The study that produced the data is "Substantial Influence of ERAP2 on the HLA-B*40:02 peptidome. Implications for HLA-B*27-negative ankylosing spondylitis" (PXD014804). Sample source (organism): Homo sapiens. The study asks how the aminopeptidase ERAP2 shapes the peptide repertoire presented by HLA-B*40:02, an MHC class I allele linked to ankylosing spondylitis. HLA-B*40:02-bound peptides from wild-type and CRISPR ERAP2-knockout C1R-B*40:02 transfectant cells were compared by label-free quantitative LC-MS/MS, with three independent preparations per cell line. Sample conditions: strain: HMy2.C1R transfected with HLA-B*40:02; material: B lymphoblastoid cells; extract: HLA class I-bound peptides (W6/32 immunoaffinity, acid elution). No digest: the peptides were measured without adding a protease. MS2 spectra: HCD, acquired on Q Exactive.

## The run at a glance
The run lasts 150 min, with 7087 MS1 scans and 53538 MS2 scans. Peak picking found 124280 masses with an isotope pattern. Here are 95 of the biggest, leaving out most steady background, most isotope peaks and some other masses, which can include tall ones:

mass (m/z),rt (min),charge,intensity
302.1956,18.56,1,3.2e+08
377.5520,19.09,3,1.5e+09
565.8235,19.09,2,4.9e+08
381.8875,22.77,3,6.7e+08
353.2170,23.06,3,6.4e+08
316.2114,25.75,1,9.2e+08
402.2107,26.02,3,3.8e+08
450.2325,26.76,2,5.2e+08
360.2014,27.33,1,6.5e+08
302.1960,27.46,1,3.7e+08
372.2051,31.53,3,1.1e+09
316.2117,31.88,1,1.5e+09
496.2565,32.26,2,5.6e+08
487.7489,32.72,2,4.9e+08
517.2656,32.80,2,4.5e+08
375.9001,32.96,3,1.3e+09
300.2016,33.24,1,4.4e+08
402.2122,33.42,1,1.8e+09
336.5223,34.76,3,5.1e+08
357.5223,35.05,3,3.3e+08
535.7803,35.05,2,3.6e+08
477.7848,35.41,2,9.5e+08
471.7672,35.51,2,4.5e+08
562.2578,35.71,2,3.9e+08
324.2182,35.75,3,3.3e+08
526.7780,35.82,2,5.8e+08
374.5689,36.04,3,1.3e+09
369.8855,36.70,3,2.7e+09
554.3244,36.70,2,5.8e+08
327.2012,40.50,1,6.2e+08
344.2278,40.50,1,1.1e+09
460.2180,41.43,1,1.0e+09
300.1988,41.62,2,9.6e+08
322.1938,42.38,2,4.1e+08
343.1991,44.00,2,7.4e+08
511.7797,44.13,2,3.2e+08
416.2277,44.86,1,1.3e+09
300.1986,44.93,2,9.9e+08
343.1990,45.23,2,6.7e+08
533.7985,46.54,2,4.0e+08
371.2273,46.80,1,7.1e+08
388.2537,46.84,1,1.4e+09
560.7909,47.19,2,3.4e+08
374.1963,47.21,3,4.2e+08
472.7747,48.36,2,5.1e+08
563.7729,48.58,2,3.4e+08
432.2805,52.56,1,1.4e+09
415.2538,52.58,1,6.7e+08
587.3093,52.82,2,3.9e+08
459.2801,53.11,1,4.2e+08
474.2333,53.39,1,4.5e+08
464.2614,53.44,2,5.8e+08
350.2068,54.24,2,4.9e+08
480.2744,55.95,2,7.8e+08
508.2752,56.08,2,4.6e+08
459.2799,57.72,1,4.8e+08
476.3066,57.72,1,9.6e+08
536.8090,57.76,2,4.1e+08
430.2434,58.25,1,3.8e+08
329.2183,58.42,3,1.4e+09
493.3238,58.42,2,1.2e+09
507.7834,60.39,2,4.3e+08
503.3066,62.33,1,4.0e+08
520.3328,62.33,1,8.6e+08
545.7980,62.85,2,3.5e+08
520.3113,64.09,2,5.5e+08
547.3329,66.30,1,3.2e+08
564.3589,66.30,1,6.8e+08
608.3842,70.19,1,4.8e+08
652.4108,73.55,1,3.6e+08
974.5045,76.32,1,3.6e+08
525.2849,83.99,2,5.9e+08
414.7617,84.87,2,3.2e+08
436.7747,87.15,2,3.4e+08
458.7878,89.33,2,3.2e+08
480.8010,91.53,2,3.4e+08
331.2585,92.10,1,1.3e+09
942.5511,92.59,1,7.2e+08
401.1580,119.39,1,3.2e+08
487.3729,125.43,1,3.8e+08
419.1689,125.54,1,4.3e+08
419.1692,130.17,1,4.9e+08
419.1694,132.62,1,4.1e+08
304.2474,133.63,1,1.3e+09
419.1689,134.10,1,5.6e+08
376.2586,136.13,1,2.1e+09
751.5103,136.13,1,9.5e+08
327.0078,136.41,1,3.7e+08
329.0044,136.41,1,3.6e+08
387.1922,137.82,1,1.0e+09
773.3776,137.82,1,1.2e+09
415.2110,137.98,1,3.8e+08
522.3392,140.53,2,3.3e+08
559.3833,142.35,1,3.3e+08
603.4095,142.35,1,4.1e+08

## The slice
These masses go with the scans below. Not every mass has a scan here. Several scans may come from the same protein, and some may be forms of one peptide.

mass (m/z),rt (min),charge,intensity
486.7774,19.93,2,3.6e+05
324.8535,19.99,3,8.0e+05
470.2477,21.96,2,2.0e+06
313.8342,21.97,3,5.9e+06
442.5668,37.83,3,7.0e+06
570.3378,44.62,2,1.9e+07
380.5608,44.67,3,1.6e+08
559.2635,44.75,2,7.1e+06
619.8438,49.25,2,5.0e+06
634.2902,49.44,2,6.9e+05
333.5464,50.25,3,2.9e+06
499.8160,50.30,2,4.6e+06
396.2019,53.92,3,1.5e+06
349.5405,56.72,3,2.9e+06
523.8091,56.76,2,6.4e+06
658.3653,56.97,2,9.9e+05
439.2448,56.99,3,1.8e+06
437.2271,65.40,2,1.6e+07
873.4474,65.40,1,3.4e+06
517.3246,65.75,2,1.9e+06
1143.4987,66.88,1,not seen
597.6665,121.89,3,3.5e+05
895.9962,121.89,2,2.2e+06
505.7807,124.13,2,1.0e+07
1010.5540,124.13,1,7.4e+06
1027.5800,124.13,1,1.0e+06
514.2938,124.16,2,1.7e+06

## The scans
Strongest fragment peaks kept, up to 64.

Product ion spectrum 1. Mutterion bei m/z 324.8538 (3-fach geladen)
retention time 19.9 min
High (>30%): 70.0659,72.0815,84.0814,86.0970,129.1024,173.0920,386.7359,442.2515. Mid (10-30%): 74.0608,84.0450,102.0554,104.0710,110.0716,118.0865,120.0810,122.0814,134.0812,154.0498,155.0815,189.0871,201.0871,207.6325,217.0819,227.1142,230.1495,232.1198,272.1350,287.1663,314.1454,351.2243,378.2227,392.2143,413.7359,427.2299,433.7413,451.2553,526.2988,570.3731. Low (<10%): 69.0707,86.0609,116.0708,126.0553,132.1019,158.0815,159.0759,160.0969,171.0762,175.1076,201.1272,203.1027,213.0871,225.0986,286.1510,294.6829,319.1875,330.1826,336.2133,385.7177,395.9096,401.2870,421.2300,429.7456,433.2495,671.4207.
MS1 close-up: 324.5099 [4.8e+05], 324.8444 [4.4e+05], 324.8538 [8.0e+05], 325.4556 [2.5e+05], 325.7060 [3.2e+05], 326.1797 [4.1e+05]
Ions assigned: Imm-P = 70.0659 | Imm-V = 72.0815 | Imm-T = 74.0608 | Imm-E-H2O = 84.0450 | Imm-K-NH3 = 84.0814 | Imm-E = 102.0554 | y1 = 118.0865 | a2 = 173.0920 | b2 = 201.0871 | y6²⁺ = 336.2133 | y7-NH3²⁺ = 378.2227 | y7²⁺ = 386.7359 | y8-H2O²⁺ = 442.2515 | y8²⁺ = 451.2553 | y5 = 570.3731 | y6 = 671.4207
Likeliest peptide: AETTKRPAV (prob. 99%)

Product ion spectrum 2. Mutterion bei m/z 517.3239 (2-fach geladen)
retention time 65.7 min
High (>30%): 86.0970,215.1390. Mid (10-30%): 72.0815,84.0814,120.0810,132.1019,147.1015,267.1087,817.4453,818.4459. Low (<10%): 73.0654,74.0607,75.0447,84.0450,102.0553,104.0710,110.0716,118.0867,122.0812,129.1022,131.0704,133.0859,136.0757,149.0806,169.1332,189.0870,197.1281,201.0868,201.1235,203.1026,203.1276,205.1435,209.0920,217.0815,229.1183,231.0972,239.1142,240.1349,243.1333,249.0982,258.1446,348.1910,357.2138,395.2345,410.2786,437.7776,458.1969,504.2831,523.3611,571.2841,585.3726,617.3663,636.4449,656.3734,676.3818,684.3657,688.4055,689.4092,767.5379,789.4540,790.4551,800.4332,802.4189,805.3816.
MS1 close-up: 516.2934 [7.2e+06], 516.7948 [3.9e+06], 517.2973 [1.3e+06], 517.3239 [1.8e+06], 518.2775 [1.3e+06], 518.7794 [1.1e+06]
Ions assigned: none made
Likeliest peptide: no confident match

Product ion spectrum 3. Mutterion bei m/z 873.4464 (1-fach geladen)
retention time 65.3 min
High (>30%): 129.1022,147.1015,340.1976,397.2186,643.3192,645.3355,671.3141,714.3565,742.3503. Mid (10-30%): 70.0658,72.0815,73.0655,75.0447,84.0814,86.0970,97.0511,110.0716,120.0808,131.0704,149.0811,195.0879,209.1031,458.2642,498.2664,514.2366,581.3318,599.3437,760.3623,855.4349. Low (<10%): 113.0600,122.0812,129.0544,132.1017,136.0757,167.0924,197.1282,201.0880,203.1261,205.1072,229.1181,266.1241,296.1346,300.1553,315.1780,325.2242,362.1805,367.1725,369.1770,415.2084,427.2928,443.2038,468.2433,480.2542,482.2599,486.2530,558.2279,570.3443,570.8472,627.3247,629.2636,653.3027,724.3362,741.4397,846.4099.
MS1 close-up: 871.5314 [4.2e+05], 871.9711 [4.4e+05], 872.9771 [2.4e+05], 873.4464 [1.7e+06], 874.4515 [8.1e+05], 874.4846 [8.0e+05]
Ions assigned: Imm-L/I = 86.0970 | Imm-H = 110.0716 | Imm-F = 120.0808 | y1 = 132.1017 | GH-CO internal = 167.0924 | GH internal = 195.0879 | HA internal = 209.1031 | b2 = 229.1181 | GHA internal = 266.1241 | TGH internal = 296.1346 | y3 = 340.1976 | TGHA internal = 367.1725 | y4 = 397.2186 | FTGH internal = 443.2038 | y5-H2O = 480.2542 | y5 = 498.2664 | y6-H2O = 627.3247 | a6 = 643.3192 | y6 = 645.3355 | b6-H2O = 653.3027 | b6 = 671.3141 | a7 = 714.3565 | b7-H2O = 724.3362 | b7 = 742.3503 | y7 = 760.3623 | parent-H2O = 855.4349
Likeliest peptide: IDFTGHAL (prob. 99%)

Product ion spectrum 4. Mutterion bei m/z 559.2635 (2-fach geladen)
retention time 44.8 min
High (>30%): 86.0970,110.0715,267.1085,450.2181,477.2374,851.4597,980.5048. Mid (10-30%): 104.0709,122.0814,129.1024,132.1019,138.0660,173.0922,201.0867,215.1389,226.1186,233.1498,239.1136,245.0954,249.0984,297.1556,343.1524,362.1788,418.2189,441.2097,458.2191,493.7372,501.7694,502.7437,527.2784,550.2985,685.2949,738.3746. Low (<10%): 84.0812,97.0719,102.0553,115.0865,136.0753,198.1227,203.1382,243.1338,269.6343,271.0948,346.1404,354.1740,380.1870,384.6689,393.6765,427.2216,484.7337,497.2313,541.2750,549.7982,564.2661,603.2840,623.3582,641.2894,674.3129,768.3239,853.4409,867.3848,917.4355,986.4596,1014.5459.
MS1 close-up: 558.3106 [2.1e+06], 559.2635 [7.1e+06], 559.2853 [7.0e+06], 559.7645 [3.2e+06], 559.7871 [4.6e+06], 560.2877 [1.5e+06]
Ions assigned: Imm-L/I = 86.0970 | Imm-E = 102.0553 | y1 = 132.1019 | a2 = 173.0922 | b2 = 201.0867 | y2-H2O = 215.1389 | y2 = 233.1498 | PQA internal = 297.1556 | PM[Oxidation]T internal = 346.1404 | PQAG internal = 354.1740 | y3-H2O = 362.1788 | y3 = 380.1870 | PQAGS internal = 441.2097 | y4 = 477.2374 | b5 = 497.2313 | y5 = 564.2661 | y6-H2O = 603.2840 | b7 = 641.2894 | y7-H2O = 674.3129 | y9-CH4SO = 853.4409 | y9 = 917.4355
Likeliest peptide: AEPQAGSPM[Oxidation]TL (prob. 99%)

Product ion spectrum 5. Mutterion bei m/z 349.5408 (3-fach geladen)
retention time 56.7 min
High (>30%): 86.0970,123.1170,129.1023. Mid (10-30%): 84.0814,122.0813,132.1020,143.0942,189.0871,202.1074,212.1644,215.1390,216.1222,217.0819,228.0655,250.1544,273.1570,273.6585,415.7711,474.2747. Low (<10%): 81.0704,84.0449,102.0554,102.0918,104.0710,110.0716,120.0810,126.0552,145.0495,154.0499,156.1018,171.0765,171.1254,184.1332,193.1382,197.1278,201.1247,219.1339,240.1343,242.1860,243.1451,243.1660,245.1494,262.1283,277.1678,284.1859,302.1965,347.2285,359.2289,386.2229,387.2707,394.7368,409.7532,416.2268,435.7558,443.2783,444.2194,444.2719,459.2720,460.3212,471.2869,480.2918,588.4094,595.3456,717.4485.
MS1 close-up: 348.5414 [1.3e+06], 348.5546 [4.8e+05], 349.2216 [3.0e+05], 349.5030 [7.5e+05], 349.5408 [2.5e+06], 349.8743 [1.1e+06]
Ions assigned: Imm-E-H2O = 84.0449 | Imm-K-NH3 = 84.0814 | Imm-L/I = 86.0970 | Imm-E = 102.0554 | y1 = 132.1020 | a2 = 189.0871 | y2-H2O = 201.1247 | b2 = 217.0819 | y2 = 219.1339 | y3 = 347.2285 | y6²⁺ = 359.2289 | y7²⁺ = 415.7711 | y8-H2O²⁺ = 471.2869 | y8²⁺ = 480.2918 | y5 = 588.4094 | y6 = 717.4485
Likeliest peptide: SELEKLKSL (prob. 99%)

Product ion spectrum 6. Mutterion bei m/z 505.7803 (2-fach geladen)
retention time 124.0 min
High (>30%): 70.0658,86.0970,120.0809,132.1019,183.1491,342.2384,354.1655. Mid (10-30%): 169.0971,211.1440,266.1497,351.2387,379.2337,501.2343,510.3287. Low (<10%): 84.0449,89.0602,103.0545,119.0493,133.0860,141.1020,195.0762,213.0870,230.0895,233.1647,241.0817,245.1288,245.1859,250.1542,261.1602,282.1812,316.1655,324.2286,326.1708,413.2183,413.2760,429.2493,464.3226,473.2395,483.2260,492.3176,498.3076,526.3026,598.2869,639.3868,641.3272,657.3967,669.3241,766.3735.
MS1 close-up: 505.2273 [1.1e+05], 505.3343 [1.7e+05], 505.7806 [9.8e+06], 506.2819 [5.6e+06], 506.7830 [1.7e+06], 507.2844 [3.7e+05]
Ions assigned: Imm-P = 70.0658 | a1 = 84.0449 | Imm-L/I = 86.0970 | Imm-F = 120.0809 | y1 = 132.1019 | PA-CO internal = 141.1020 | PA internal = 169.0971 | PI-CO internal = 183.1491 | PI internal = 211.1440 | a2 = 213.0870 | LF-CO internal = 233.1647 | b2 = 241.0817 | FP internal = 245.1288 | y2 = 245.1859 | LF internal = 261.1602 | PAP internal = 266.1497 | API internal = 282.1812 | FPA internal = 316.1655 | y3-H2O = 324.2286 | a3 = 326.1708 | y3 = 342.2384 | b3 = 354.1655 | PAPI internal = 379.2337 | FPAP internal = 413.2183 | y4 = 413.2760 | LFPA internal = 429.2493 | a4 = 473.2395 | b4-H2O = 483.2260 | b4 = 501.2343 | y5 = 510.3287 | b5 = 598.2869 | a6 = 641.3272 | y6 = 657.3967 | b6 = 669.3241 | b7 = 766.3735
Likeliest peptide: [Gln->pyro-Glu]-QELFPAPIL (prob. 99%)

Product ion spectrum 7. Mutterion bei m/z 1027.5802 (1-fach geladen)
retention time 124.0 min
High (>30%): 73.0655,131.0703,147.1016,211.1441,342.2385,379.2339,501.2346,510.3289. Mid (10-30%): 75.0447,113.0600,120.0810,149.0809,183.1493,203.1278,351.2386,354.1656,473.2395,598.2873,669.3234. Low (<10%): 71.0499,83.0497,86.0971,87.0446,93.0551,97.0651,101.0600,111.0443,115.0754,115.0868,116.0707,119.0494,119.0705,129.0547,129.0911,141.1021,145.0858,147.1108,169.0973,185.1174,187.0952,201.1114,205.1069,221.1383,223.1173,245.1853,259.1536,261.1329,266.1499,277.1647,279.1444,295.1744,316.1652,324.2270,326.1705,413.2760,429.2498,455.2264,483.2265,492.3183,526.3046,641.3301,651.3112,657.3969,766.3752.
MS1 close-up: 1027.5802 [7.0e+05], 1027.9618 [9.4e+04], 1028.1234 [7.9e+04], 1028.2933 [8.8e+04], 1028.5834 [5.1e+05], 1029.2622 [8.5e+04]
Against scan 6, this peptide measures about 17.03 Da heavier. Shared peaks include scan 6's y2, y3, y4, y5 and y6.
Ions assigned: Imm-L/I = 86.0971 | Imm-F = 120.0810 | y2 = 245.1853 | PAP internal = 266.1499 | FPA internal = 316.1652 | y3-H2O = 324.2270 | y3 = 342.2385 | PAPI internal = 379.2339 | y4 = 413.2760 | LFPA internal = 429.2498 | b4-NH3 = 501.2346 | y5 = 510.3289 | b5-NH3 = 598.2873 | y6 = 657.3969 | b6-NH3 = 669.3234 | b7-NH3 = 766.3752
Likeliest peptide: QELFPAPIL (prob. 99%)

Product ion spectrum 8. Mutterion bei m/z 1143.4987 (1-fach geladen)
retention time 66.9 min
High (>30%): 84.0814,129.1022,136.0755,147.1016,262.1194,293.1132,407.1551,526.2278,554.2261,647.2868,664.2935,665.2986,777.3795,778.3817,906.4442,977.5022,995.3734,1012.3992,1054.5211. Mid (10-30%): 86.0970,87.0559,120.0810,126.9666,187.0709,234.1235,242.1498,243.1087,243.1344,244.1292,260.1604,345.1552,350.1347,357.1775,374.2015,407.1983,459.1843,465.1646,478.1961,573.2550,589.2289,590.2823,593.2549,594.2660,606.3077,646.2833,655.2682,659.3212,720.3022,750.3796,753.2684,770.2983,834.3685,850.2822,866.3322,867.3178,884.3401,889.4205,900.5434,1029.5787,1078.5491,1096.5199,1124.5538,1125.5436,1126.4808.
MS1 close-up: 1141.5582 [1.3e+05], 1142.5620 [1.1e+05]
Ions assigned: Imm-L/I = 86.0970 | Imm-N = 87.0559 | Imm-F = 120.0810 | Imm-Y = 136.0755 | y2-H2O = 242.1498 | y2 = 260.1604 | b2 = 293.1132 | y3 = 374.2015 | b3 = 407.1551 | TDNQ internal = 459.1843 | NFTD internal = 478.1961 | a4 = 526.2278 | b4 = 554.2261 | y5-NH3 = 573.2550 | y5 = 590.2823 | b5 = 655.2682 | b6-NH3 = 753.2684 | b6 = 770.2983 | y7-NH3 = 834.3685 | b7-H2O = 866.3322 | b7-NH3 = 867.3178 | b7 = 884.3401 | b8-NH3 = 995.3734 | b8 = 1012.3992
Likeliest peptide: YENFTDNQL (prob. 99%)

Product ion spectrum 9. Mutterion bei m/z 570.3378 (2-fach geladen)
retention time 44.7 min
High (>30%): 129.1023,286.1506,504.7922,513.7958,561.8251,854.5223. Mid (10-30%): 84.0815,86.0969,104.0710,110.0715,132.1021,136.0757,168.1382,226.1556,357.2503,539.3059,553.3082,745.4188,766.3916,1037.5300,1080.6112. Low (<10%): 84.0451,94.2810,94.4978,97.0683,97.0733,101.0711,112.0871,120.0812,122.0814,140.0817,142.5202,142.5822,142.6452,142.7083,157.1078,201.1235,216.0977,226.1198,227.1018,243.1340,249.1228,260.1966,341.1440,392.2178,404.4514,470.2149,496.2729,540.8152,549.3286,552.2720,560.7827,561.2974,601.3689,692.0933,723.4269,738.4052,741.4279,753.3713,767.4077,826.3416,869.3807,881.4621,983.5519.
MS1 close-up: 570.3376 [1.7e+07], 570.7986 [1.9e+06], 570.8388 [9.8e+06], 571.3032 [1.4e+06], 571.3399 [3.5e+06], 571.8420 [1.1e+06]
Ions assigned: Imm-E-H2O = 84.0451 | Imm-K-NH3 = 84.0815 | Imm-L/I = 86.0969 | Imm-R-NH3 = 112.0871 | Imm-F = 120.0812 | y1 = 132.1021 | PK internal = 226.1556 | EP internal = 227.1018 | y2 = 260.1966 | b2 = 286.1506 | y3 = 357.2503 | b6²⁺ = 392.2178 | b8-NH3²⁺ = 496.2729 | b8²⁺ = 504.7922 | b4 = 539.3059 | parent-NH3²⁺ = 561.8251 | y5 = 601.3689 | PRPFPK internal = 723.4269 | b6-NH3 = 766.3916 | y7 = 854.5223
Likeliest peptide: REPRPFPKL (prob. 99%)

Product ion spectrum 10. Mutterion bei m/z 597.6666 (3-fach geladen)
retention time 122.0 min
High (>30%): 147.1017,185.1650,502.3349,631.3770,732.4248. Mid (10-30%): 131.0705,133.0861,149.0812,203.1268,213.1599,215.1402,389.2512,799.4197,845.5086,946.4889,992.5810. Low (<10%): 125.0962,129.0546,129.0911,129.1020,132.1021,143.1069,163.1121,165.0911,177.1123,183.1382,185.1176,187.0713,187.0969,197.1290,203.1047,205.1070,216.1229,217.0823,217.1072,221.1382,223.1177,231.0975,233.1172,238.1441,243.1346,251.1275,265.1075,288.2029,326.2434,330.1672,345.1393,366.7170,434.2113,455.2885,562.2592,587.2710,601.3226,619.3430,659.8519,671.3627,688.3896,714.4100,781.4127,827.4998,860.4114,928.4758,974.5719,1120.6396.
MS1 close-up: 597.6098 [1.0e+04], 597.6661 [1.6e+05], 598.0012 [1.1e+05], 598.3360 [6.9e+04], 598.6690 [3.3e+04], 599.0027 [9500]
Ions assigned: y1 = 132.1021 | a2 = 185.1650 | LT-H2O internal = 197.1290 | TE-CO internal = 203.1047 | b2 = 213.1599 | LT internal = 215.1402 | ES internal = 217.0823 | TE internal = 231.0975 | LE internal = 243.1346 | y2 = 288.2029 | b3 = 326.2434 | LES internal = 330.1672 | SEQ internal = 345.1393 | y6²⁺ = 366.7170 | y3 = 389.2512 | b4 = 455.2885 | y4 = 502.3349 | y5 = 631.3770 | y11-H2O²⁺ = 659.8519 | b6 = 671.3627 | y6-H2O = 714.4100 | y6 = 732.4248 | b7-H2O = 781.4127 | b7 = 799.4197 | y7-H2O = 827.4998 | y7 = 845.5086 | b8-H2O = 928.4758 | b8 = 946.4889 | y8-H2O = 974.5719 | y8 = 992.5810 | y9 = 1120.6396
Likeliest peptide: VLLESEQFLTELTRL (prob. 99%)

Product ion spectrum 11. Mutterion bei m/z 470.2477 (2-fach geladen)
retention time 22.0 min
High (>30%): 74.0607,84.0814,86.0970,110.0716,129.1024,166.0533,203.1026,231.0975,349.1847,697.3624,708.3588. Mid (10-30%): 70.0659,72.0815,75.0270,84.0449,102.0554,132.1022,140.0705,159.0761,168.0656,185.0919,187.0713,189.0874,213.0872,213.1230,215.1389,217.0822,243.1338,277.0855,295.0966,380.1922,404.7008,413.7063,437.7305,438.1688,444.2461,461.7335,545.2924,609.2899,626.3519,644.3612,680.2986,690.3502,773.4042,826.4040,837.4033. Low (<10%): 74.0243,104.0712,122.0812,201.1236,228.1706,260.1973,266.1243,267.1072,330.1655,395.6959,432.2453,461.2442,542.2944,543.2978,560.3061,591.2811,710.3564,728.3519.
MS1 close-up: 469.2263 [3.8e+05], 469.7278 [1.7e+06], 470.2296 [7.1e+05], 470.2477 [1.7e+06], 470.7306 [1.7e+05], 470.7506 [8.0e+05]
Ions assigned: Imm-E-H2O = 84.0449 | Imm-K-NH3 = 84.0814 | Imm-L/I = 86.0970 | Imm-E = 102.0554 | Imm-H = 110.0716 | y1 = 132.1022 | a2 = 215.1389 | b2 = 243.1338 | y2 = 260.1973 | y6²⁺ = 349.1847 | b3 = 380.1922 | b7-H2O²⁺ = 395.6959 | b7²⁺ = 404.7008 | y7²⁺ = 413.7063 | y4 = 432.2453 | parent-H2O²⁺ = 461.2442 | parent-NH3²⁺ = 461.7335 | y5-H2O = 542.2944 | y5 = 560.3061 | b6 = 680.2986 | y6 = 697.3624 | y7 = 826.4040
Likeliest peptide: IEHQGDKL (prob. 99%)
Probably mixed in: TEVKSVEM[Oxidation] (2+), giving y1 = 166.0533 | b2 = 231.0975 | y2 = 295.0966 | b3 = 330.1655 | b5 = 545.2924 | y5 = 609.2899 | b6 = 644.3612 | y6 = 708.3588 | b7 = 773.4042 | y7 = 837.4033

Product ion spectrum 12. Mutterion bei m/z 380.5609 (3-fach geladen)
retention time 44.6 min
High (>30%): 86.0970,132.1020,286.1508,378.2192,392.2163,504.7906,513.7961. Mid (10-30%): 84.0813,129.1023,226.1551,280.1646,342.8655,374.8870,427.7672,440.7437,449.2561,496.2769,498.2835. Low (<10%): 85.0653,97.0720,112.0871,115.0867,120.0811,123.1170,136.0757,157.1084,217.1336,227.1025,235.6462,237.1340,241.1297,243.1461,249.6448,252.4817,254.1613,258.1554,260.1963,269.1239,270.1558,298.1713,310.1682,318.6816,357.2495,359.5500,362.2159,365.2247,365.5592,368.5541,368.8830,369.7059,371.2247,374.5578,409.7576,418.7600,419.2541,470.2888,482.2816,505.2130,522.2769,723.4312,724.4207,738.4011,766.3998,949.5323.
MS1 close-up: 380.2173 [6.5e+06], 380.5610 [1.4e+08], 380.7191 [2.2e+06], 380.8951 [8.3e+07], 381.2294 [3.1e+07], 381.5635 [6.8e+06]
Same neutral mass as scan 9, at another charge and at about the same time. Shared peaks include that scan's b2, b6²⁺, b8²⁺, y1, y2 and y3.
Ions assigned: Imm-K-NH3 = 84.0813 | Imm-L/I = 86.0970 | Imm-R-NH3 = 112.0871 | Imm-F = 120.0811 | y1 = 132.1020 | PK internal = 226.1551 | EP internal = 227.1025 | PR internal = 254.1613 | a2 = 258.1554 | y2 = 260.1963 | b2-NH3 = 269.1239 | b4²⁺ = 270.1558 | b2 = 286.1508 | b5-NH3²⁺ = 310.1682 | b5²⁺ = 318.6816 | y3 = 357.2495 | parent-H2O³⁺ = 374.5578 | parent-NH3³⁺ = 374.8870 | b6²⁺ = 392.2163 | y7-NH3²⁺ = 419.2541 | y7²⁺ = 427.7672 | b7²⁺ = 440.7437 | b8-NH3²⁺ = 496.2769 | PRPF internal = 498.2835 | b8²⁺ = 504.7906 | b4-NH3 = 522.2769 | PRPFPK internal = 723.4312 | b6-NH3 = 766.3998
Likeliest peptide: REPRPFPKL (prob. 99%)

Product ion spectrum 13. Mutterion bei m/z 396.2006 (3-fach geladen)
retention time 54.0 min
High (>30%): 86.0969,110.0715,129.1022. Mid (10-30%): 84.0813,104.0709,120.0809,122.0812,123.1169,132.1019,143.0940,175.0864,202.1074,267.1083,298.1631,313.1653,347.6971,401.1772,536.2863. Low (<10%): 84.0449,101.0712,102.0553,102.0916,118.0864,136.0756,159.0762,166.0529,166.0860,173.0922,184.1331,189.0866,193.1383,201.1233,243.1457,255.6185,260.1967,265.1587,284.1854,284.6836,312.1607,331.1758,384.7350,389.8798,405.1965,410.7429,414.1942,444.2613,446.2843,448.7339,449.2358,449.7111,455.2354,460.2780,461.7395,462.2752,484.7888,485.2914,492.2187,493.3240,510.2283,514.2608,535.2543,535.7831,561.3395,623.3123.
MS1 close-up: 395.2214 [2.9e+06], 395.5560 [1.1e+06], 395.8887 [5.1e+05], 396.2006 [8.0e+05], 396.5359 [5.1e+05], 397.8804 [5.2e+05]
Ions assigned: Imm-E-H2O = 84.0449 | Imm-L/I = 86.0969 | Imm-E = 102.0553 | Imm-H = 110.0715 | y1 = 118.0864 | y2-CH4SO = 201.1233 | b3 = 401.1772 | b7²⁺ = 405.1965 | b8²⁺ = 461.7395 | b4 = 514.2608 | b9²⁺ = 535.2543
Likeliest peptide: REDLSAHLM[Oxidation]V (prob. 95%)

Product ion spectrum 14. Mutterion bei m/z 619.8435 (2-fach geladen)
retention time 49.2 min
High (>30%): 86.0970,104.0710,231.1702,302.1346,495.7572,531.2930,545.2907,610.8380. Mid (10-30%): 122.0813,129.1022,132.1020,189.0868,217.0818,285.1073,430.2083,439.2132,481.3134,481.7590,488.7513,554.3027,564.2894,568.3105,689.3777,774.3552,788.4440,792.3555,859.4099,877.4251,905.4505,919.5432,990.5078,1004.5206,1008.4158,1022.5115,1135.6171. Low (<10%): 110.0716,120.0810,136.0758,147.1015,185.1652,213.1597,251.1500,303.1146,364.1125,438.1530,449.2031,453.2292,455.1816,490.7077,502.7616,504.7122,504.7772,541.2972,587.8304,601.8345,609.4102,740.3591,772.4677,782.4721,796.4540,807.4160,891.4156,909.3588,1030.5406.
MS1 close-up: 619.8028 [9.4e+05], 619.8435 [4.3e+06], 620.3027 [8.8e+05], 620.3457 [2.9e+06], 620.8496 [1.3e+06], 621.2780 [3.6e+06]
Ions assigned: none made
Likeliest peptide: no reliable match

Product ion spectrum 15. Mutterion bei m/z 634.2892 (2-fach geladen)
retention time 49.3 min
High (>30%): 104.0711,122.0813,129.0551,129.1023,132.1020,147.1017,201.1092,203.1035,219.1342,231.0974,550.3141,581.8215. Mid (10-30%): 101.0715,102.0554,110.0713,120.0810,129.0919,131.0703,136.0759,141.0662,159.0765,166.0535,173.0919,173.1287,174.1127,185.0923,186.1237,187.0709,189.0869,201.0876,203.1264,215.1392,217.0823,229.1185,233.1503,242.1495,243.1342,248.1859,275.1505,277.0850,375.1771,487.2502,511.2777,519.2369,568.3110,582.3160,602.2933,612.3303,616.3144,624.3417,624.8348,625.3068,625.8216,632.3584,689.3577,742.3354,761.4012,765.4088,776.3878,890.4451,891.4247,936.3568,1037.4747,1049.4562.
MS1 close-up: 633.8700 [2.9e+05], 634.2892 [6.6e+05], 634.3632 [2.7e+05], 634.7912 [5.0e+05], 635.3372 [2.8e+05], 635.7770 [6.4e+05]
Ions assigned: Imm-E = 102.0554 | y1 = 132.1020 | a2 = 203.1035 | y2 = 219.1342 | b2 = 231.0974 | y9²⁺ = 519.2369 | parent-CH4SO²⁺ = 602.2933 | y6 = 632.3584 | y7 = 761.4012 | y8 = 890.4451 | b8 = 936.3568 | y9 = 1037.4747 | b9 = 1049.4562
Likeliest peptide: TEM[Oxidation]EEGKDLSL (prob. 99%)

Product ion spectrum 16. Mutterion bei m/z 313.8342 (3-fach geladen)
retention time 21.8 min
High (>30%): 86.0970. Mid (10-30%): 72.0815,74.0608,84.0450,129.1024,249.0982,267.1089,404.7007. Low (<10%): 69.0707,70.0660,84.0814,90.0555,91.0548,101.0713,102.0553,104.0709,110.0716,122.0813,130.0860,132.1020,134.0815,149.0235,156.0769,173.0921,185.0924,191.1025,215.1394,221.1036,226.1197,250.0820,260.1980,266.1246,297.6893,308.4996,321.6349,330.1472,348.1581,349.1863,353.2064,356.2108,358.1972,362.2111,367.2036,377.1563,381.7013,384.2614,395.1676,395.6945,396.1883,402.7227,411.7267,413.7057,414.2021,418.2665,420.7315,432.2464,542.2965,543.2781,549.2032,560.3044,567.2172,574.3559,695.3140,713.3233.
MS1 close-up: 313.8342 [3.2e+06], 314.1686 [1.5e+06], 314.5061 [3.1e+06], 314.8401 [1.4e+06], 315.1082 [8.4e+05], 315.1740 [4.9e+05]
Same neutral mass as scan 11, at another charge and at about the same time. Shared peaks include that scan's b7²⁺, y1, y2, y4, y5, y6²⁺ and y7²⁺.
Ions assigned: Imm-E-H2O = 84.0450 | Imm-K-NH3 = 84.0814 | Imm-L/I = 86.0970 | Imm-Q = 101.0713 | Imm-E = 102.0553 | Imm-H = 110.0716 | y1 = 132.1020 | a2 = 215.1394 | EH-H2O internal = 249.0982 | y2 = 260.1980 | HQ internal = 266.1246 | EH internal = 267.1089 | y6²⁺ = 349.1863 | y3-NH3 = 358.1972 | EHQ-H2O internal = 377.1563 | EHQ internal = 395.1676 | b7-H2O²⁺ = 395.6945 | b7-NH3²⁺ = 396.1883 | b7²⁺ = 404.7007 | y7²⁺ = 413.7057 | y4 = 432.2464 | y5-H2O = 542.2965 | y5-NH3 = 543.2781 | y5 = 560.3044
Likeliest peptide: IEHQGDKL (prob. 99%)

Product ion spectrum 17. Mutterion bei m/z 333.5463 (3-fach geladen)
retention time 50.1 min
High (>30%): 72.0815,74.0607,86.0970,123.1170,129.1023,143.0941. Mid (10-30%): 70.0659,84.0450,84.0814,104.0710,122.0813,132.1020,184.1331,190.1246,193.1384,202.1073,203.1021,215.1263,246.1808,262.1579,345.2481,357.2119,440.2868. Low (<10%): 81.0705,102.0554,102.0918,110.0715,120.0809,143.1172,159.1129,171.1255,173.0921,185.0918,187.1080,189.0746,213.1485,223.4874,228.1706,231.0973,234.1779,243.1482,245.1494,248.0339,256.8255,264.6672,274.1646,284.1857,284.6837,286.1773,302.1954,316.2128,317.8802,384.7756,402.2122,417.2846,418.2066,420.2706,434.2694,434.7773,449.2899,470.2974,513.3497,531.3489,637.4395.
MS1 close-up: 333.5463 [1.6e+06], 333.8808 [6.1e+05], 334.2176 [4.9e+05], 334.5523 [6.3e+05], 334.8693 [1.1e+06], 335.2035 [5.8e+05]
Ions assigned: Imm-P = 70.0659 | a1 = 74.0607 | Imm-E-H2O = 84.0450 | Imm-K-NH3 = 84.0814 | Imm-L/I = 86.0970 | Imm-E = 102.0554 | y1 = 132.1020 | a2 = 203.1021 | b2 = 231.0973 | y3 = 286.1773 | y7²⁺ = 384.7756 | b8²⁺ = 434.2694 | y8-H2O²⁺ = 440.2868 | y8²⁺ = 449.2899
Likeliest peptide: TEIKKIPGI (prob. 98%)

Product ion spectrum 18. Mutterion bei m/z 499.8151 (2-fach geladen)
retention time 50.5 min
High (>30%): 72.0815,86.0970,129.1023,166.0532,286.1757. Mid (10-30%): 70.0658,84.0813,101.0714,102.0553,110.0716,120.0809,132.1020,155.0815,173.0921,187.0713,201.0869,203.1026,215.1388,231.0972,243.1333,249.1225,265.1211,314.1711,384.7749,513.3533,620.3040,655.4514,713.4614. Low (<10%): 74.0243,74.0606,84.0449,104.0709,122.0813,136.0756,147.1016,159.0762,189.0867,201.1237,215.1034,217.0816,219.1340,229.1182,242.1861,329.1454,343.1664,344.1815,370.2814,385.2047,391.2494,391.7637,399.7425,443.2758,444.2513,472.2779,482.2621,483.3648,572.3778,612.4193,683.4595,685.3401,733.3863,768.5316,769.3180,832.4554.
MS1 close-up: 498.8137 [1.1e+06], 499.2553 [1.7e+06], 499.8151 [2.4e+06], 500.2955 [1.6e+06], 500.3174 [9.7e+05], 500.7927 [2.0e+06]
The same neutral mass as scan 17, at another charge and at about the same time. Recurring here: scan 17's b2, y1, y3 and y7²⁺.
Ions assigned: Imm-P = 70.0658 | a1 = 74.0606 | Imm-E-H2O = 84.0449 | Imm-K-NH3 = 84.0813 | Imm-L/I = 86.0970 | Imm-E = 102.0553 | y1 = 132.1020 | a2 = 203.1026 | b2 = 231.0972 | y3 = 286.1757 | b3 = 344.1815 | IKK internal = 370.2814 | y7²⁺ = 384.7749 | b4 = 472.2779 | IKKI internal = 483.3648 | y6 = 655.4514 | b6 = 713.4614 | y7 = 768.5316
Likeliest peptide: TEIKKIPGI (prob. 99%)

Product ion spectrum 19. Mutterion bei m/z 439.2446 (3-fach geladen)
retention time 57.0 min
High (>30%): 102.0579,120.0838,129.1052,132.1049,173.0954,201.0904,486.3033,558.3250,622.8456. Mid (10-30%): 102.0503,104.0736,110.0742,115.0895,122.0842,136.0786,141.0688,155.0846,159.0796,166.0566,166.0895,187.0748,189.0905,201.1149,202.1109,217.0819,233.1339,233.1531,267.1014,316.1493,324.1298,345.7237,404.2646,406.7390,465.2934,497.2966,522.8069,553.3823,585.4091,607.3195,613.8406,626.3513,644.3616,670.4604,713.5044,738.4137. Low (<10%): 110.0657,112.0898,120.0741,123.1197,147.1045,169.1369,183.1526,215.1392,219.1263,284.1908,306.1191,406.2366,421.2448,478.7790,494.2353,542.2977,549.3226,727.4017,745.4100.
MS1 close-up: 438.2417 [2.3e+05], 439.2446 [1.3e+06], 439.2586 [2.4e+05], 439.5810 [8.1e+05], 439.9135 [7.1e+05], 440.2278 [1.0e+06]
Ions assigned: y8²⁺ = 465.2934 | y9²⁺ = 522.8069 | y10-H2O²⁺ = 549.3226 | y10²⁺ = 558.3250 | y5 = 585.4091 | y11-H2O²⁺ = 613.8406 | y11²⁺ = 622.8456 | y6 = 713.5044
Likeliest peptide: AEADSEKARLLL (prob. 99%)

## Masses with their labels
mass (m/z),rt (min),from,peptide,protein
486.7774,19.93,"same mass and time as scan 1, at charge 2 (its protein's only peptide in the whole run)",AETTKRPAV,CHEK2 (rests on one peptide)
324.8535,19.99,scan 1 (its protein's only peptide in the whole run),AETTKRPAV,CHEK2 (rests on one peptide)
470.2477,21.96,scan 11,IEHQGDKL,ODF2
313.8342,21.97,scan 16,IEHQGDKL,ODF2
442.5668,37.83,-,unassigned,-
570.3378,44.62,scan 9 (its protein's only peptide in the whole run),REPRPFPKL,TYMS (rests on one peptide)
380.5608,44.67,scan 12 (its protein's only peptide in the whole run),REPRPFPKL,TYMS (rests on one peptide)
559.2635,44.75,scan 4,AEPQAGSPM[Oxidation]TL,FCRLA
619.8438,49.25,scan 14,unassigned,-
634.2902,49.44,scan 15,TEM[Oxidation]EEGKDLSL,ZNF507
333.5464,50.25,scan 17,TEIKKIPGI,GMPS
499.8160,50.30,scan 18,TEIKKIPGI,GMPS
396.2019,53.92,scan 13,REDLSAHLM[Oxidation]V,PSMB9
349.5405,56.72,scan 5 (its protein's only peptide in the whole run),SELEKLKSL,LUZP1 (rests on one peptide)
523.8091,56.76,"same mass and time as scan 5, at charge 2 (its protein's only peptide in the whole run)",SELEKLKSL,LUZP1 (rests on one peptide)
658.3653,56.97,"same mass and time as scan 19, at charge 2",AEADSEKARLLL,ODF2
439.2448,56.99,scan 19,AEADSEKARLLL,ODF2
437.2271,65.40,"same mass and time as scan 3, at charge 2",IDFTGHAL,GDI2 (or a close relative)
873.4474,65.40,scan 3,IDFTGHAL,GDI2 (or a close relative)
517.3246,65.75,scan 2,unassigned,-
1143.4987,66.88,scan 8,YENFTDNQL,FFAR2
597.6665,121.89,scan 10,VLLESEQFLTELTRL,SRP14
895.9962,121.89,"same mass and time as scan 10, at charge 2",VLLESEQFLTELTRL,SRP14
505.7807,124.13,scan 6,[Gln->pyro-Glu]-QELFPAPIL,FCRLA
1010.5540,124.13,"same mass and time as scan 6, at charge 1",[Gln->pyro-Glu]-QELFPAPIL,FCRLA
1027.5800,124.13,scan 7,QELFPAPIL,FCRLA
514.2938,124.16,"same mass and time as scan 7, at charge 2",QELFPAPIL,FCRLA

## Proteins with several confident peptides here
- Scans 4, 6 and 7: 2 peptides of Fc receptor-like A (FCRLA, Q7L513). These scans cover residues 166-174 and 180-190 of its 359 residues.
- Scans 11, 16 and 19: 2 peptides of Outer dense fiber protein 2 (ODF2, Q5BJF6). These scans cover residues 298-309 and 638-645 of its 829 residues.